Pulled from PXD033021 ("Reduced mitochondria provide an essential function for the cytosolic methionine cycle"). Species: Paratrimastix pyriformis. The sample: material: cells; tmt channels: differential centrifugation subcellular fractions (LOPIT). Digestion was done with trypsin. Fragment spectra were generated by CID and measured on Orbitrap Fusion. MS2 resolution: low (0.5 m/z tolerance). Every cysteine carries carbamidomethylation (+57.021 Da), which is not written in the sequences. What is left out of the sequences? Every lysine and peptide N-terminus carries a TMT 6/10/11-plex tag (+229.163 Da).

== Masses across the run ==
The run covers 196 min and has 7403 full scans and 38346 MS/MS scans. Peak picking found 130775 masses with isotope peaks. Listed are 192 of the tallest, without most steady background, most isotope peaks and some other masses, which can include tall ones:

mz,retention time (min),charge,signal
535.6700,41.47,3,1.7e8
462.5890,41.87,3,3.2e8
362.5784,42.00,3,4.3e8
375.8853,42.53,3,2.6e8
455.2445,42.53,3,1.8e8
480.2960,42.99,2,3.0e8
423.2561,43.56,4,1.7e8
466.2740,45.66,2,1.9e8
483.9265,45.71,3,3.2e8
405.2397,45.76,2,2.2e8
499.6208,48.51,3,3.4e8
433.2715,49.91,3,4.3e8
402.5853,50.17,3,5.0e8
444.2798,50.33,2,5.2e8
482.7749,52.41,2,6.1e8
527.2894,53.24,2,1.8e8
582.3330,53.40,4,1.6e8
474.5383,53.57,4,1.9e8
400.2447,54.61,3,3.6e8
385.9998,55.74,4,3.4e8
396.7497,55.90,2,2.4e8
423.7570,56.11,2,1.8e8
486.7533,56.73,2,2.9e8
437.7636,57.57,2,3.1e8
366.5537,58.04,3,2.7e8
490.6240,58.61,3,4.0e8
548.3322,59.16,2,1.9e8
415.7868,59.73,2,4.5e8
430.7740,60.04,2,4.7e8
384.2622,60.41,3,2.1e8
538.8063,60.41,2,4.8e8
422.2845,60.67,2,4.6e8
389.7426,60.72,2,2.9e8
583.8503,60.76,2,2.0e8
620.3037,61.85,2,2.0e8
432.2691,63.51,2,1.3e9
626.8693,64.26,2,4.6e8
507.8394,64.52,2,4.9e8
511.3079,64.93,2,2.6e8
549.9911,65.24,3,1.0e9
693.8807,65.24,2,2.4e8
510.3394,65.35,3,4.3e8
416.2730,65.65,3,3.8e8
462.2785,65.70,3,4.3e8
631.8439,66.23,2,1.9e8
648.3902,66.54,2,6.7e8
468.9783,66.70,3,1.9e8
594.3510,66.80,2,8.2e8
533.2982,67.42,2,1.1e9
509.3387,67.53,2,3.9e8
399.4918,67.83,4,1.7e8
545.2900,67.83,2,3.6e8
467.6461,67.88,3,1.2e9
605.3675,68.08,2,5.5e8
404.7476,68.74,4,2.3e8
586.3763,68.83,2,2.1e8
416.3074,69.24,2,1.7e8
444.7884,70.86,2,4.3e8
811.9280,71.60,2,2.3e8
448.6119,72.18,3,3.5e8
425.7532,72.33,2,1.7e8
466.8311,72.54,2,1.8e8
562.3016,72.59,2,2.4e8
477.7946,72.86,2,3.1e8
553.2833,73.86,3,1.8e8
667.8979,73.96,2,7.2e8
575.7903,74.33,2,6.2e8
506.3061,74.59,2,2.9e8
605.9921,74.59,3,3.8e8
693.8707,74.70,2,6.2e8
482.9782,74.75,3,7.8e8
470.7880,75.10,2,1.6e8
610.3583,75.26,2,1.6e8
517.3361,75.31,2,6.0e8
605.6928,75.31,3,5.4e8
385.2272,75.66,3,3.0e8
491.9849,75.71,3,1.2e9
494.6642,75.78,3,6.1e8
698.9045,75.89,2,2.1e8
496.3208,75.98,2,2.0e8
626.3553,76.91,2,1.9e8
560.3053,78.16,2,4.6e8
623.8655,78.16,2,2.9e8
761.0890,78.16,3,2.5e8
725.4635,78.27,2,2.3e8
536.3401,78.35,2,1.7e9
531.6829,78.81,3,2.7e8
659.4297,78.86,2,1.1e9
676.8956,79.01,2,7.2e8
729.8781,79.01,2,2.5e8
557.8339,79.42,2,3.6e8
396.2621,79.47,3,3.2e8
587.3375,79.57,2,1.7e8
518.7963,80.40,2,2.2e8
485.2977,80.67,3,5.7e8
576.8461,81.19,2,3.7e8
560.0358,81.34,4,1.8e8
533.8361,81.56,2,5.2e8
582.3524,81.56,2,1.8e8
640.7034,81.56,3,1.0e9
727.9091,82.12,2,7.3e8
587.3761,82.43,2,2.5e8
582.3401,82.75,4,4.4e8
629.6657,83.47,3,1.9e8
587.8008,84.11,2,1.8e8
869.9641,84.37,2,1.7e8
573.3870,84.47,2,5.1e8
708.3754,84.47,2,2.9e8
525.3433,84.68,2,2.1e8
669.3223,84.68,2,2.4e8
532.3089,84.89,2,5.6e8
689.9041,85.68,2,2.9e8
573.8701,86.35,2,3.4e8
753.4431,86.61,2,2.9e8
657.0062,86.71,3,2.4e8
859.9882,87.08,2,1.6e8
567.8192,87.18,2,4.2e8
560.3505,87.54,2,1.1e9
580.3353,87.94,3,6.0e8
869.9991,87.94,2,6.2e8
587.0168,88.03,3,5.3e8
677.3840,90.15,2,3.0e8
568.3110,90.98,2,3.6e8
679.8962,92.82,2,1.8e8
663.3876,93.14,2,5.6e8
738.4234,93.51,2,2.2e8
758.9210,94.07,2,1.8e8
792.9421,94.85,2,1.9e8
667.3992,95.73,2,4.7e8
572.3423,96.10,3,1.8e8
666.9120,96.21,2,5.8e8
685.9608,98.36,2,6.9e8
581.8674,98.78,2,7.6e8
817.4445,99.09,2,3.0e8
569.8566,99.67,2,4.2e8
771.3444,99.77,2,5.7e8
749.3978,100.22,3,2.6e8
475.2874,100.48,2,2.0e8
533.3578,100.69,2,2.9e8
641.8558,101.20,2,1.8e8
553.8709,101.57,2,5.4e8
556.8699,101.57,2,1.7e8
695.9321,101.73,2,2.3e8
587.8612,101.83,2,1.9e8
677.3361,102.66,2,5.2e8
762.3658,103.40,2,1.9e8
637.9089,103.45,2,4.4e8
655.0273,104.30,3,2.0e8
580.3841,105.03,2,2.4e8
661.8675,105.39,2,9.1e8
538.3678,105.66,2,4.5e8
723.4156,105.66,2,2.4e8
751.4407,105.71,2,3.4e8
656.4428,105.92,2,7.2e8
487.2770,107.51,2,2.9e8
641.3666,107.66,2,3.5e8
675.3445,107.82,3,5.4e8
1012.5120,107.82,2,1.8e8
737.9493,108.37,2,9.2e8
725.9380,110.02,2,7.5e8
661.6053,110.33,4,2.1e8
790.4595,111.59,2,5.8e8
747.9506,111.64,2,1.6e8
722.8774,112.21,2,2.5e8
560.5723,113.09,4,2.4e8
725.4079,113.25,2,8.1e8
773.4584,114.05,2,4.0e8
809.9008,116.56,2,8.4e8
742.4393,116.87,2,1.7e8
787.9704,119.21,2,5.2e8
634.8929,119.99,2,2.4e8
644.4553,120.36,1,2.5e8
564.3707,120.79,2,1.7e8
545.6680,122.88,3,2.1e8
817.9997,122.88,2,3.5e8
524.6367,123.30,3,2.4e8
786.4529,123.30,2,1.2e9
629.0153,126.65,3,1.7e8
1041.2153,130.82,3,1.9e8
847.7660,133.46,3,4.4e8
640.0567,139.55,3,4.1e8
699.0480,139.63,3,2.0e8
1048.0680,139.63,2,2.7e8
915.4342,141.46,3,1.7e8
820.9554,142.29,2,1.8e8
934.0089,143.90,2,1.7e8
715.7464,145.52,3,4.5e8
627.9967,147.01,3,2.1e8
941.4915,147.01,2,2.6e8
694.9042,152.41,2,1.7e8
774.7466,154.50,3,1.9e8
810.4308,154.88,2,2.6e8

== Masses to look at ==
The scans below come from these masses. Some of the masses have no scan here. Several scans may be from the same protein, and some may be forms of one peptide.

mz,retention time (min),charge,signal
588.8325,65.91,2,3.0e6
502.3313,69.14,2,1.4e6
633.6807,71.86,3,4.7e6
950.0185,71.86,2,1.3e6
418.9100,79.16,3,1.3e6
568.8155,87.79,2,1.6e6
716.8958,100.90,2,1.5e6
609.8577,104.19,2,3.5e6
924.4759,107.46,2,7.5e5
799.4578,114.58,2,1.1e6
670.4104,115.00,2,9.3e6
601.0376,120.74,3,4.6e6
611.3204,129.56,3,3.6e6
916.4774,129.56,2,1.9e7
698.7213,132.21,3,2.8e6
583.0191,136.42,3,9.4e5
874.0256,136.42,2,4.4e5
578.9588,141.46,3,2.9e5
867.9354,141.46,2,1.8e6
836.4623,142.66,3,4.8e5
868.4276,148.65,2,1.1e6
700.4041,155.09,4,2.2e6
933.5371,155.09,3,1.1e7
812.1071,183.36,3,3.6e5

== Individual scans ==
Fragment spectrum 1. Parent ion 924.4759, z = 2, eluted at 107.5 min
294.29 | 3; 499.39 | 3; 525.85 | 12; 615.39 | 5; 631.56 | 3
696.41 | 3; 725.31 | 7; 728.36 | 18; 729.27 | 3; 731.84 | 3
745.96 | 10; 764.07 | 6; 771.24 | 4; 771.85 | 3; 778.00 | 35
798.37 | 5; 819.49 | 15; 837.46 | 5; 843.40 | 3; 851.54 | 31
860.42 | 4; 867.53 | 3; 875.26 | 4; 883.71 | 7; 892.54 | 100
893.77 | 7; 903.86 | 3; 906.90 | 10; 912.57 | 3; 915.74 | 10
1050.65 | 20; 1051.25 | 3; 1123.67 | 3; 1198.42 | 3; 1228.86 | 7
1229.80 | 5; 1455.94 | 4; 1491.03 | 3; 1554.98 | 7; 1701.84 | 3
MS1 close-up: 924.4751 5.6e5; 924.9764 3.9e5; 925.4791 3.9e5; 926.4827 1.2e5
Ion assignments:
  294.29 y(2)
  798.37 y(6)
  1123.67 y(9)
  499.39 b(2)
  725.31 b(4)
  1050.65 b(7)
  525.85 b(7)++
  1455.94 b(10)
  728.36 b(10)++
  1554.98 b(11)
  778.00 b(11)++
  1701.84 b(12)
  851.54 b(12)++
  915.74 parent-H2O++
Candidate sequences: {"LRPEPLDM[+15.9949]EEVFQ": "99%"}
From: Ribosome biogenesis protein BRX1 (PAPYR_2940, A0ABQ8USL6)

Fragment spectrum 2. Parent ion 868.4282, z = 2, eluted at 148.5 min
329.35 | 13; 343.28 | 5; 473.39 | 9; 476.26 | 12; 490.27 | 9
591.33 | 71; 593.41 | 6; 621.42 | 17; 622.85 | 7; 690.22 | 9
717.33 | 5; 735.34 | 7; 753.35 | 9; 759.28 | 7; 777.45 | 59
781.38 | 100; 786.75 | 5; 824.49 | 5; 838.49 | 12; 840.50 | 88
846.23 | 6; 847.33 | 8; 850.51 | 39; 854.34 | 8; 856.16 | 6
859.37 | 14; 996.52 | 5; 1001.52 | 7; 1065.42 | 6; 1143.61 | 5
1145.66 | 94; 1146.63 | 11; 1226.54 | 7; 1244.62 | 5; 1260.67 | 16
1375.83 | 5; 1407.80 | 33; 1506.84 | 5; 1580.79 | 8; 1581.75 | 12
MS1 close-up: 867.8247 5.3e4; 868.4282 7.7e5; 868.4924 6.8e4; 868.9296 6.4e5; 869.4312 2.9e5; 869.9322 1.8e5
Ion assignments:
  593.41 y(4)
  854.34 y(7)
  1001.52 y(8)
  1145.66 y(10)
  1260.67 y(11)
  1407.80 y(12)
  329.35 b(1)
  476.26 b(2)
  591.33 b(3)
  735.34 b(5)
  996.52 b(8)
  1143.61 b(9)
  1244.62 b(10)
  1375.83 b(11)
  343.28 y(2)-H2O
  717.33 b(5)-H2O
  1226.54 b(10)-H2O
  859.37 parent-H2O++
  1146.63 y(10) isotope
Candidate sequences: {"VFN[+0.9840]GSFGGFTMWR": "99%"}
From: Ribosome biogenesis protein BRX1 (PAPYR_2940, A0ABQ8USL6)

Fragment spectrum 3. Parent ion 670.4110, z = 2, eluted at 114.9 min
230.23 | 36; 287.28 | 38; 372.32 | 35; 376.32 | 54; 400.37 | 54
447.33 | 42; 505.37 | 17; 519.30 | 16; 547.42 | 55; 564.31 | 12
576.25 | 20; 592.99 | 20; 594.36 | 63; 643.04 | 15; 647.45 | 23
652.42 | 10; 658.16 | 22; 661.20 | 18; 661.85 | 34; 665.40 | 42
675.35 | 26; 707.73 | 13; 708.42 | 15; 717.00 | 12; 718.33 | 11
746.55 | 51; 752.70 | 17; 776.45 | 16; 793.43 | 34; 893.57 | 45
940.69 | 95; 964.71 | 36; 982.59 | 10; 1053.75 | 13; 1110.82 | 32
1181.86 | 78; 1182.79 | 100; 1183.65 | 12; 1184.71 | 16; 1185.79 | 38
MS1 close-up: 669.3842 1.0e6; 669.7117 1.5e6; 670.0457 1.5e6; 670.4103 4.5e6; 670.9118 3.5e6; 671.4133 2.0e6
Ion assignments:
  376.32 y(1)
  447.33 y(2)
  594.36 y(3)
  665.40 y(4)
  793.43 y(5)
  940.69 y(6)
  1053.75 y(7)
  287.28 b(1)
  400.37 b(2)
  547.42 b(3)
  675.35 b(4)
  746.55 b(5)
  893.57 b(6)
  964.71 b(7)
  776.45 y(5)-NH3
  372.32 a(2)
  519.30 a(3)
  647.45 a(4) or y(4)-H2O
  661.85 parent-H2O++
Candidate sequences: {"GIFQAFAK": "99%"}
From: Flavodoxin-like domain-containing protein (PAPYR_5731, A0ABQ8UH26)

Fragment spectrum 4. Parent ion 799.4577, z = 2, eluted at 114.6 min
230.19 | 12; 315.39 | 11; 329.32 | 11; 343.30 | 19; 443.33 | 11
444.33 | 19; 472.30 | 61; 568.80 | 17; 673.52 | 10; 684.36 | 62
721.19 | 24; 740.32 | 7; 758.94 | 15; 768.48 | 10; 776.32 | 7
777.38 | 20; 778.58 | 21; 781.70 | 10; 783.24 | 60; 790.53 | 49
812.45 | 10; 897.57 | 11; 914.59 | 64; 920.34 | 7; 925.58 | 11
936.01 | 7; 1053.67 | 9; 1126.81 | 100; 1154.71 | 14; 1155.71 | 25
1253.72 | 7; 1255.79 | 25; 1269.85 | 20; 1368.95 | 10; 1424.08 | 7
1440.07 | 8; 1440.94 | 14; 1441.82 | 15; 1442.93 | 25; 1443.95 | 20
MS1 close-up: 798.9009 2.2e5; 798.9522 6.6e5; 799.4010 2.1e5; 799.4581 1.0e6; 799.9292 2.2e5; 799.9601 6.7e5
Ion assignments:
  673.52 y(6)
  914.59 y(8)
  1126.81 y(10)
  1255.79 y(11)
  343.30 b(1)
  472.30 b(2)
  684.36 b(4)
  812.45 b(5)
  925.58 b(6)
  1053.67 b(7)
  1154.71 b(8)
  1253.72 b(9)
  1424.08 b(11)
  768.48 y(7)-H2O
  315.39 a(1)
  444.33 y(4) or a(2)
  897.57 y(8)-NH3 or a(6)
  790.53 parent-H2O++
Candidate sequences: {"LEPDQIQTVLGR": "99%"}
From: Armadillo-type fold (PAPYR_6159, A0ABQ8UIE4)

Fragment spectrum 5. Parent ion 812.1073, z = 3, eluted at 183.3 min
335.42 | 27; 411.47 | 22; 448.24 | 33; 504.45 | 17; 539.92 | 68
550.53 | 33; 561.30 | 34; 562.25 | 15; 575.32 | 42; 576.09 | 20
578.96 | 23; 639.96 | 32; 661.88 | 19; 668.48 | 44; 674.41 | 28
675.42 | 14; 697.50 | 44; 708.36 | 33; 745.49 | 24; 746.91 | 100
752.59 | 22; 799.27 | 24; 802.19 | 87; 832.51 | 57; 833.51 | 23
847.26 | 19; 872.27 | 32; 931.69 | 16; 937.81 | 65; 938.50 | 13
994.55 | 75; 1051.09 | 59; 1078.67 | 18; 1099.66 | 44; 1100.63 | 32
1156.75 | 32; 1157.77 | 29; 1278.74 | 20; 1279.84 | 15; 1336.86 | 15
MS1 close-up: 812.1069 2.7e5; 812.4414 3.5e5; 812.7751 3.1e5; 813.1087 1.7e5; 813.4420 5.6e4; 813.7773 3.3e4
Ion assignments:
  448.24 y(3)
  561.30 y(4)
  674.41 y(5)
  745.49 y(6)
  832.51 y(7)
  931.69 y(8)
  1099.66 y(10)
  550.53 y(10)++
  1156.75 y(11)
  578.96 y(11)++
  708.36 b(4)
  411.47 b(5)++
  504.45 b(7)++
  1078.67 b(8)
  1278.74 b(10)
  639.96 b(10)++
  668.48 b(11)++
  752.59 b(13)++
  802.19 b(14)++
  937.81 b(17)++
  872.27 b(16)-H2O++
  562.25 y(4) isotope
  675.42 y(5) isotope
  833.51 y(7) isotope
  1100.63 y(10) isotope
  1157.77 y(11) isotope
  1279.84 b(10) isotope
Candidate sequences: {"FMSLIADAAEGPAVSALLLCR": "99%"}
From: Armadillo-type fold (PAPYR_6159, A0ABQ8UIE4)

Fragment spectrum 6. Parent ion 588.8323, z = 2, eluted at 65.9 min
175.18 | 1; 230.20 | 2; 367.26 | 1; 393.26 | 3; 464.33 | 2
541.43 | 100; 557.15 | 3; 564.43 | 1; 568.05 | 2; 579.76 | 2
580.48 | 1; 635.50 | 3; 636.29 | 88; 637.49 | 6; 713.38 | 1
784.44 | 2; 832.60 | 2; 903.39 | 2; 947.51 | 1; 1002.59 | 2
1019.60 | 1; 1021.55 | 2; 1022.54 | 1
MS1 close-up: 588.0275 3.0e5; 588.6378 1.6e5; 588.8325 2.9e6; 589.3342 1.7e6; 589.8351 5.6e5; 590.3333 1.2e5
Ion assignments:
  175.18 y(1)
  541.43 y(5)
  784.44 y(8)
  393.26 b(1)
  464.33 b(2)
  636.29 b(4)
  832.60 b(6)
  903.39 b(7)
  1002.59 b(8)
  579.76 parent-H2O++
Candidate sequences: {"YAGDPVAVR": "99%"}
From: Armadillo-type fold (PAPYR_6159, A0ABQ8UIE4)

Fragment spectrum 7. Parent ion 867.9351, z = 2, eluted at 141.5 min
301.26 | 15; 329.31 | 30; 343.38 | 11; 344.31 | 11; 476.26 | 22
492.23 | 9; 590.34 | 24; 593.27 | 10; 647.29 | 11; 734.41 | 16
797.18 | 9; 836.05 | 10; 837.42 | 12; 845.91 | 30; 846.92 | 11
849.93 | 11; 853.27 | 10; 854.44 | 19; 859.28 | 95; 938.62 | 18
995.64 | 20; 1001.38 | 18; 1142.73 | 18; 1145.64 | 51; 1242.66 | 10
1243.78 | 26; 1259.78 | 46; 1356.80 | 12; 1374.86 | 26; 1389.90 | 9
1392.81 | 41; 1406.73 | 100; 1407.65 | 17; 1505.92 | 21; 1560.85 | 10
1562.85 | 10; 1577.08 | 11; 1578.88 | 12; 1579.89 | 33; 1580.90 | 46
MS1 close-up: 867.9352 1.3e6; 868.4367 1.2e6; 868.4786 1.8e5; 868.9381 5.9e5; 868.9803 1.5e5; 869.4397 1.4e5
Relative to scan 2, the neutral mass is about 0.99 Da lighter. The peaks in common include scan 2's b(1), b(2), y(4), y(7), y(8) and y(10).
Ion assignments:
  492.23 y(3)
  593.27 y(4)
  854.44 y(7)
  1001.38 y(8)
  1145.64 y(10)
  1259.78 y(11)
  1406.73 y(12)
  329.31 b(1)
  476.26 b(2)
  590.34 b(3)
  647.29 b(4)
  734.41 b(5)
  938.62 b(7)
  995.64 b(8)
  1142.73 b(9)
  1243.78 b(10)
  1374.86 b(11)
  1560.85 b(12)
  343.38 y(2)-H2O
  837.42 y(7)-NH3
  1242.66 y(11)-NH3
  1356.80 b(11)-H2O
  301.26 a(1)
  859.28 parent-H2O++
  1407.65 y(12) isotope
Candidate sequences: {"VFNGSFGGFTMWR": "99%"}
From: Ribosome biogenesis protein BRX1 (PAPYR_2940, A0ABQ8USL6)

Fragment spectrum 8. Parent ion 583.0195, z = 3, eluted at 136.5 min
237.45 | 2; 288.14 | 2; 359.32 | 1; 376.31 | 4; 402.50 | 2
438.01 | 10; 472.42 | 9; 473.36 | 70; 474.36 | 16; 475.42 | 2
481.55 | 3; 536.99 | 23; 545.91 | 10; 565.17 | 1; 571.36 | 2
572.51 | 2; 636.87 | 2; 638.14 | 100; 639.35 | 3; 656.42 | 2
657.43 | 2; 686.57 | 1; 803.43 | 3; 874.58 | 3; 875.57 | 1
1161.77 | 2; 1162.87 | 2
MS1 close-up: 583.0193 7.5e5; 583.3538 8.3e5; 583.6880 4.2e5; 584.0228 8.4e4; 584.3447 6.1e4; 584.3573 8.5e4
Ion assignments:
  376.31 y(1)
  473.36 y(2)
  237.45 y(2)++
  657.43 y(4)
  656.42 b(4)
  803.43 b(5)
  874.58 b(6)
  438.01 b(6)++
  481.55 b(7)++
  545.91 b(8)++
  1161.77 b(9)
  638.14 b(10)++
  536.99 b(8)-H2O++
  572.51 b(9)-H2O++
  472.42 b(2) or b(7)-H2O++
  474.36 y(2) isotope
  875.57 b(6) isotope
  1162.87 b(9) isotope
Candidate sequences: {"ELIAFASEAIPK": "99%"}
From: Ectonucleoside triphosphate diphosphohydrolase 1 (PAPYR_5745, A0ABQ8UH14)

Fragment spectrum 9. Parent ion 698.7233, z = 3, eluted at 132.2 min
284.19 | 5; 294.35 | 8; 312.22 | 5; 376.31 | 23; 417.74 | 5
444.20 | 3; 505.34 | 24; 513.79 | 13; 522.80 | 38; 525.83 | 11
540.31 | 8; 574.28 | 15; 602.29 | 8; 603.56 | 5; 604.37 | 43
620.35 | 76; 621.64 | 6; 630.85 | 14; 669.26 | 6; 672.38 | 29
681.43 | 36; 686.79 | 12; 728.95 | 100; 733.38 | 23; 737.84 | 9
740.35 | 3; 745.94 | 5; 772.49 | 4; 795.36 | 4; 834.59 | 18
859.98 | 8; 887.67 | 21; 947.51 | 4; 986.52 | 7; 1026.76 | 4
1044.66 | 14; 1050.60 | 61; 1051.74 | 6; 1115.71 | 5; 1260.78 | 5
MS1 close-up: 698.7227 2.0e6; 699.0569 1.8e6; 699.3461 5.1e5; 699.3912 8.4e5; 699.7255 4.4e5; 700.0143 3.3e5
Ion assignments:
  376.31 y(1)
  620.35 y(3)
  733.38 y(4)
  834.59 y(5)
  417.74 y(5)++
  947.51 y(6)
  1044.66 y(7)
  522.80 y(7)++
  745.94 y(11)++
  772.49 b(6)
  887.67 b(7)
  444.20 b(7)++
  1050.60 b(8)
  525.83 b(8)++
  574.28 b(9)++
  1260.78 b(10)
  630.85 b(10)++
  681.43 b(11)++
  737.84 b(12)++
  859.98 b(14)++
  602.29 y(3)-H2O
  513.79 y(7)-H2O++
  672.38 b(11)-H2O++
  728.95 b(12)-H2O++
  505.34 y(2) or b(3)
  604.37 b(4) or y(8)++
  1051.74 b(8) isotope
Candidate sequences: {"AFGVPADYPLTLDEK": "99%"}
From: Ectonucleoside triphosphate diphosphohydrolase 1 (PAPYR_5745, A0ABQ8UH14)

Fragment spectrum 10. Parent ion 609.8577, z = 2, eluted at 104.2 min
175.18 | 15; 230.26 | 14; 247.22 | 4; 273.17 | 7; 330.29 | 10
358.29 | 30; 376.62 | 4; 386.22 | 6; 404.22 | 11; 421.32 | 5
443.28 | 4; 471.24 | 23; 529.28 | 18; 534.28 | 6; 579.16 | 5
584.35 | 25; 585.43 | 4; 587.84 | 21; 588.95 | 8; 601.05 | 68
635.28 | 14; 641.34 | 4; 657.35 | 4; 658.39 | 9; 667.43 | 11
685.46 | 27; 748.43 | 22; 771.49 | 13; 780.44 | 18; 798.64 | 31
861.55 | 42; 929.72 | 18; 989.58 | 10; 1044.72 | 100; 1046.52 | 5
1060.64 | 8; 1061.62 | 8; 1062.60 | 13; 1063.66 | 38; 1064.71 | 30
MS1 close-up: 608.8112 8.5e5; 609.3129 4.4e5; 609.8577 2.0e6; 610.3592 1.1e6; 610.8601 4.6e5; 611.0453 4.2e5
Ion assignments:
  175.18 y(1)
  421.32 y(3)
  534.28 y(4)
  635.28 y(5)
  748.43 y(6)
  861.55 y(7)
  358.29 b(1)
  471.24 b(2)
  584.35 b(3)
  685.46 b(4)
  798.64 b(5)
  929.72 b(6)
  1044.72 b(7)
  273.17 y(2)-NH3
  404.22 y(3)-NH3
  667.43 b(4)-H2O
  780.44 b(5)-H2O
  330.29 a(1)
  443.28 a(2)
  657.35 a(4)
  601.05 parent-H2O++
  585.43 b(3) isotope
Candidate sequences: {"QLLTIMDR": "99%"}
From: RNA helicase (PAPYR_216, A0ABQ8UV61)

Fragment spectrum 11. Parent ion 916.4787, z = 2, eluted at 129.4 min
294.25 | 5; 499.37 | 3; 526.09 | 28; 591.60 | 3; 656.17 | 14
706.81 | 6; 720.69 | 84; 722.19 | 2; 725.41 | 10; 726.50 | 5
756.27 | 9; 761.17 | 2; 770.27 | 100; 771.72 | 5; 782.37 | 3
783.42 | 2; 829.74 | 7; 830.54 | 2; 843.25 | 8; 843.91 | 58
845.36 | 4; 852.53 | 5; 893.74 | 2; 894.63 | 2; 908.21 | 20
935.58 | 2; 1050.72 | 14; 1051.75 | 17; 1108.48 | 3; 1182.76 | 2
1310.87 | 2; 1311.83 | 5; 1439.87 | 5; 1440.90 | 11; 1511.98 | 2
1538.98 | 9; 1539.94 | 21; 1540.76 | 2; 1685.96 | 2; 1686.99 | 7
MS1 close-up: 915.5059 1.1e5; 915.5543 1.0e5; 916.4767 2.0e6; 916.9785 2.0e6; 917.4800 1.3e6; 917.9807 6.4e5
Compared with scan 1, the neutral mass is about 15.99 Da lighter. Shared peaks include that scan's b(2), b(4), b(7), b(7)++ and y(2). Shifted by that mass, divided by the ion's charge: scan 1's b(10) to 1439.87, b(10)++ to 720.69, b(11) to 1538.98, b(11)++ to 770.27, b(12) to 1685.96.
Ion assignments:
  294.25 y(2)
  782.37 y(6)
  499.37 b(2)
  725.41 b(4)
  935.58 b(6)
  1050.72 b(7)
  526.09 b(7)++
  591.60 b(8)++
  1310.87 b(9)
  656.17 b(9)++
  1439.87 b(10)
  720.69 b(10)++
  1538.98 b(11)
  770.27 b(11)++
  1685.96 b(12)
  843.91 b(12)++
  726.50 b(4) isotope
Candidate sequences: {"LRPEPLDMEEVFQ": "99%"}
From: Ribosome biogenesis protein BRX1 (PAPYR_2940, A0ABQ8USL6)

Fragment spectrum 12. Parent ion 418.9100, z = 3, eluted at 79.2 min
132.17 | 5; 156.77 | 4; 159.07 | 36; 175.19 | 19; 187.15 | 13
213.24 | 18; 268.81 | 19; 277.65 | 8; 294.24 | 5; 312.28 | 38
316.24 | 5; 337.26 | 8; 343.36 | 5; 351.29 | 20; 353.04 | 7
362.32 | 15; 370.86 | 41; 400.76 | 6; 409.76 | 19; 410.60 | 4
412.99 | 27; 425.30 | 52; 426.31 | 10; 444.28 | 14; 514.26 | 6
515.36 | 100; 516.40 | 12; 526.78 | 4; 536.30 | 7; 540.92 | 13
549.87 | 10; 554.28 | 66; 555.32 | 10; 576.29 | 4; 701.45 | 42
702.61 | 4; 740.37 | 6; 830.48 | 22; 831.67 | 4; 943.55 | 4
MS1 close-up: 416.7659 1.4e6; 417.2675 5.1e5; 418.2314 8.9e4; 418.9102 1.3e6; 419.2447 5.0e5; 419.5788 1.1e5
Ion assignments:
  175.19 y(1)
  312.28 y(2)
  156.77 y(2)++
  425.30 y(3)
  213.24 y(3)++
  554.28 y(4)
  277.65 y(4)++
  740.37 y(5)
  370.86 y(5)++
  343.36 b(1)
  444.28 b(2)
  515.36 b(3)
  701.45 b(4)
  351.29 b(4)++
  830.48 b(5)
  943.55 b(6)
  540.92 b(7)++
  294.24 y(2)-H2O
  536.30 y(4)-H2O
  268.81 y(4)-H2O++
  412.99 parent-H2O+++
  159.07 W immonium
  516.40 b(3) isotope
  555.32 y(4) isotope
  702.61 b(4) isotope
  831.67 b(5) isotope
Candidate sequences: {"LTAWELHR": "99%"}
From: Methylthioribose-1-phosphate isomerase (PAPYR_7056, A0ABQ8UDV3)

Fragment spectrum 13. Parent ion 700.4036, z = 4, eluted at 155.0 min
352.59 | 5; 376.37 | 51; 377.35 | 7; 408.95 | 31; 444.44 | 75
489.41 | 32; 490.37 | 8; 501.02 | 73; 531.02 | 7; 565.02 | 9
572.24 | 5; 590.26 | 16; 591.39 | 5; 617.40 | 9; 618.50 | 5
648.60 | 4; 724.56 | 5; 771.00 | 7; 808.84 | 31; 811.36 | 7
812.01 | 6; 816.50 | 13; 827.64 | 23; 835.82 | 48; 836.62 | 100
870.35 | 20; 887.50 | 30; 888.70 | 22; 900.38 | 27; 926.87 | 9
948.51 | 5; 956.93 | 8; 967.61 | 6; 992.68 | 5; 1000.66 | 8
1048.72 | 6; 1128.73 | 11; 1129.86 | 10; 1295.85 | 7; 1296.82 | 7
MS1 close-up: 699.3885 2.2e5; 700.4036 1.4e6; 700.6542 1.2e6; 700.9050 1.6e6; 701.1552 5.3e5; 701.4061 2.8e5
Ion assignments:
  376.37 y(1)
  489.41 y(2)
  617.40 y(3)
  531.02 y(7)++
  835.82 y(13)++
  900.38 y(14)++
  956.93 y(15)++
  1048.72 y(17)++
  590.26 b(4)
  816.50 b(6)
  408.95 b(6)++
  887.50 b(7)
  444.44 b(7)++
  1000.66 b(8)
  501.02 b(8)++
  1128.73 b(9)
  565.02 b(9)++
  1296.82 b(11)
  870.35 b(15)++
  926.87 b(16)++
  572.24 b(4)-H2O
  377.35 y(1) isotope
  490.37 y(2) isotope
  591.39 b(4) isotope
  1129.86 b(9) isotope
Candidate sequences: {"SASDLLALQPAETLVINESQLK": "99%"}
From: Flavodoxin-like domain-containing protein (PAPYR_5731, A0ABQ8UH26)

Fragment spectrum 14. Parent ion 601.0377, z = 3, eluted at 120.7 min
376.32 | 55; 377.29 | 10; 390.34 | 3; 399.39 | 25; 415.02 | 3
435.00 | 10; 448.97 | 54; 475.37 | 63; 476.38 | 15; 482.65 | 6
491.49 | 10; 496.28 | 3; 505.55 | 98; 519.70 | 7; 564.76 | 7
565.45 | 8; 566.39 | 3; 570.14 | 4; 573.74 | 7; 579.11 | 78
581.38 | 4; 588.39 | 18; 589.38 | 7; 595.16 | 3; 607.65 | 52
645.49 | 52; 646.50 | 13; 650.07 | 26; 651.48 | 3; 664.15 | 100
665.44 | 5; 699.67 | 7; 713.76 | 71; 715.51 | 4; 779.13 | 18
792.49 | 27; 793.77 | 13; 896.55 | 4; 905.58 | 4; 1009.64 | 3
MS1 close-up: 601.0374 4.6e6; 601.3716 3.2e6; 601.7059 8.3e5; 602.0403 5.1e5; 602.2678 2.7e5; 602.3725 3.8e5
Ion assignments:
  376.32 y(1)
  475.37 y(2)
  588.39 y(3)
  645.49 y(4)
  792.49 y(5)
  905.58 y(6)
  581.38 b(3)
  399.39 b(5)++
  896.55 b(6)
  448.97 b(6)++
  1009.64 b(7)
  505.55 b(7)++
  579.11 b(8)++
  607.65 b(9)++
  664.15 b(10)++
  713.76 b(11)++
  496.28 b(7)-H2O++
  377.29 y(1) isotope
  476.38 y(2) isotope
  589.38 y(3) isotope
  646.50 y(4) isotope
Candidate sequences: {"TIHTDVLFGLVK": "99%"}
From: RNA helicase (PAPYR_216, A0ABQ8UV61)

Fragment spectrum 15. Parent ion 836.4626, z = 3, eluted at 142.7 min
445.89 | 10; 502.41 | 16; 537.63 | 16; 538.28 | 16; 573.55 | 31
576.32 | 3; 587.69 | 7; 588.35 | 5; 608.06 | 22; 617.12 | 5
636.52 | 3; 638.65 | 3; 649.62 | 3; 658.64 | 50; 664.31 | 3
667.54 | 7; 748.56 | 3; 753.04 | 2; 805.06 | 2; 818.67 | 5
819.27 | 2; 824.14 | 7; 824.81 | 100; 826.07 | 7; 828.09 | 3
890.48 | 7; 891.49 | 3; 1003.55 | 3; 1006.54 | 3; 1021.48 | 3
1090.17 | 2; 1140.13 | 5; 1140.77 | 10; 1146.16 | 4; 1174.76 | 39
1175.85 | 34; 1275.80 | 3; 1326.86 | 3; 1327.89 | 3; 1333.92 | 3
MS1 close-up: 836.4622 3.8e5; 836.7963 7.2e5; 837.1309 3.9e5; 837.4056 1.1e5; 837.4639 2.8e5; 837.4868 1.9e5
Ion assignments:
  1006.54 y(9)
  1174.76 y(11)
  1275.80 y(12)
  638.65 y(12)++
  753.04 y(15)++
  576.32 b(3)
  890.48 b(6)
  445.89 b(6)++
  1003.55 b(7)
  502.41 b(7)++
  538.28 b(8)++
  573.55 b(9)++
  1333.92 b(11)
  1140.13 b(20)++
  608.06 b(10)-H2O++
  658.64 b(11)-H2O++
  891.49 b(6) isotope
  1175.85 y(11) isotope
Candidate sequences: {"QFASNLIAASTPAPLEVTHTPL": "90%"}
From: Flavodoxin-like domain-containing protein (PAPYR_5731, A0ABQ8UH26)

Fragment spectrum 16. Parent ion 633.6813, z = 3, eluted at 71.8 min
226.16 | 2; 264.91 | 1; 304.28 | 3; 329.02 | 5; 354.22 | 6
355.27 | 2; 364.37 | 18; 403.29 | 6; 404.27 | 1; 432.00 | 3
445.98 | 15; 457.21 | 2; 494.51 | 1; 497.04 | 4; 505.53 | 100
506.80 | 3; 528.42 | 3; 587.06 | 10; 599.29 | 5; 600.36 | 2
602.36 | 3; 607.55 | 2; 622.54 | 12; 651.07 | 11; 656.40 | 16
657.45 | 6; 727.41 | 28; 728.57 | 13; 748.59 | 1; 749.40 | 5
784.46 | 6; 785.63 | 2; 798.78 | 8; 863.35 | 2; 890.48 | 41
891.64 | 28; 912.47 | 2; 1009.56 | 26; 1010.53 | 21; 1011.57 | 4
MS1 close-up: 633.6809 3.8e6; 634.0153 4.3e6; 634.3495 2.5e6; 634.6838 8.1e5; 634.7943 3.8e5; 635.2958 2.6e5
Ion assignments:
  304.28 y(2)
  403.29 y(3)
  599.29 y(5)
  784.46 y(7)
  912.47 y(8)
  1009.56 y(9)
  505.53 y(9)++
  587.06 y(10)++
  528.42 b(3)
  727.41 b(5)
  364.37 b(5)++
  890.48 b(6)
  445.98 b(6)++
  651.07 b(10)++
  749.40 b(12)++
  622.54 y(11)++ or b(9)++
  656.40 y(6) or b(4)
  404.27 y(3) isotope
  600.36 y(5) isotope
  728.57 b(5) isotope
  785.63 y(7) isotope
  891.64 b(6) isotope
  1010.53 y(9) isotope
Candidate sequences: {"QVAQAYPQQGPVVER": "99%"}
From: Divalent Anion:Na+ Symporter (PAPYR_5273, A0ABQ8UK20)

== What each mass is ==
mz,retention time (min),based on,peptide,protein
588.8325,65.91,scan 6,YAGDPVAVR,Armadillo-type fold (A0ABQ8UIE4)
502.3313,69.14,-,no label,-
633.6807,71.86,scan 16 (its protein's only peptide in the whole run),QVAQAYPQQGPVVER,Divalent Anion:Na+ Symporter (A0ABQ8UK20) (rests on one peptide)
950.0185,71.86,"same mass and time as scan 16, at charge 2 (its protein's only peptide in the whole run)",QVAQAYPQQGPVVER,Divalent Anion:Na+ Symporter (A0ABQ8UK20) (rests on one peptide)
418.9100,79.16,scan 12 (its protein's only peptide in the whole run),LTAWELHR,Methylthioribose-1-phosphate isomerase (A0ABQ8UDV3) (rests on one peptide)
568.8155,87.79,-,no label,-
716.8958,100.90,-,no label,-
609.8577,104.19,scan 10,QLLTIMDR,RNA helicase (A0ABQ8UV61)
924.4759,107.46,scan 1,LRPEPLDM[+15.9949]EEVFQ,Ribosome biogenesis protein BRX1 (A0ABQ8USL6)
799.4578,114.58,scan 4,LEPDQIQTVLGR,Armadillo-type fold (A0ABQ8UIE4)
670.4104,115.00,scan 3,GIFQAFAK,Flavodoxin-like domain-containing protein (A0ABQ8UH26)
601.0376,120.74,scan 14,TIHTDVLFGLVK,RNA helicase (A0ABQ8UV61)
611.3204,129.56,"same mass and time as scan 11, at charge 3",LRPEPLDMEEVFQ,Ribosome biogenesis protein BRX1 (A0ABQ8USL6)
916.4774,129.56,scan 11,LRPEPLDMEEVFQ,Ribosome biogenesis protein BRX1 (A0ABQ8USL6)
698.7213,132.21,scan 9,AFGVPADYPLTLDEK,Ectonucleoside triphosphate diphosphohydrolase 1 (A0ABQ8UH14)
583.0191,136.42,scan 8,ELIAFASEAIPK,Ectonucleoside triphosphate diphosphohydrolase 1 (A0ABQ8UH14)
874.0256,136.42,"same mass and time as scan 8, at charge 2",ELIAFASEAIPK,Ectonucleoside triphosphate diphosphohydrolase 1 (A0ABQ8UH14)
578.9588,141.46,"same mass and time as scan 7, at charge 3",VFNGSFGGFTMWR,Ribosome biogenesis protein BRX1 (A0ABQ8USL6)
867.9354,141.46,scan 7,VFNGSFGGFTMWR,Ribosome biogenesis protein BRX1 (A0ABQ8USL6)
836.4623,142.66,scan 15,QFASNLIAASTPAPLEVTHTPL,Flavodoxin-like domain-containing protein (A0ABQ8UH26)
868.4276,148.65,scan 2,VFN[+0.9840]GSFGGFTMWR,Ribosome biogenesis protein BRX1 (A0ABQ8USL6)
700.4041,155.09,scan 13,SASDLLALQPAETLVINESQLK,Flavodoxin-like domain-containing protein (A0ABQ8UH26)
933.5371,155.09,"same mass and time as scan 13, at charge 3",SASDLLALQPAETLVINESQLK,Flavodoxin-like domain-containing protein (A0ABQ8UH26)
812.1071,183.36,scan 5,FMSLIADAAEGPAVSALLLCR,Armadillo-type fold (A0ABQ8UIE4)

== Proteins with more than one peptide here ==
- Scans 1, 2, 7 and 11: 2 peptides of Ribosome biogenesis protein BRX1 (PAPYR_2940, A0ABQ8USL6). These scans cover residues 205-217 and 278-290 of its 290 residues.
- Scans 3, 13 and 15: 3 peptides of Flavodoxin-like domain-containing protein (PAPYR_5731, A0ABQ8UH26). These scans cover residues 70-77, 148-169 and 180-201 of its 209 residues.
- Scans 4, 5 and 6: 3 peptides of Armadillo-type fold (PAPYR_6159, A0ABQ8UIE4). These scans cover residues 385-405, 413-424 and 653-661 of its 1738 residues.
- Scans 8 and 9: 2 peptides of Ectonucleoside triphosphate diphosphohydrolase 1 (PAPYR_5745, A0ABQ8UH14). These scans cover residues 94-105 and 488-502 of its 572 residues.
- Scans 10 and 14: 2 peptides of RNA helicase (PAPYR_216, A0ABQ8UV61). These scans cover residues 628-639 and 1018-1025 of its 1149 residues.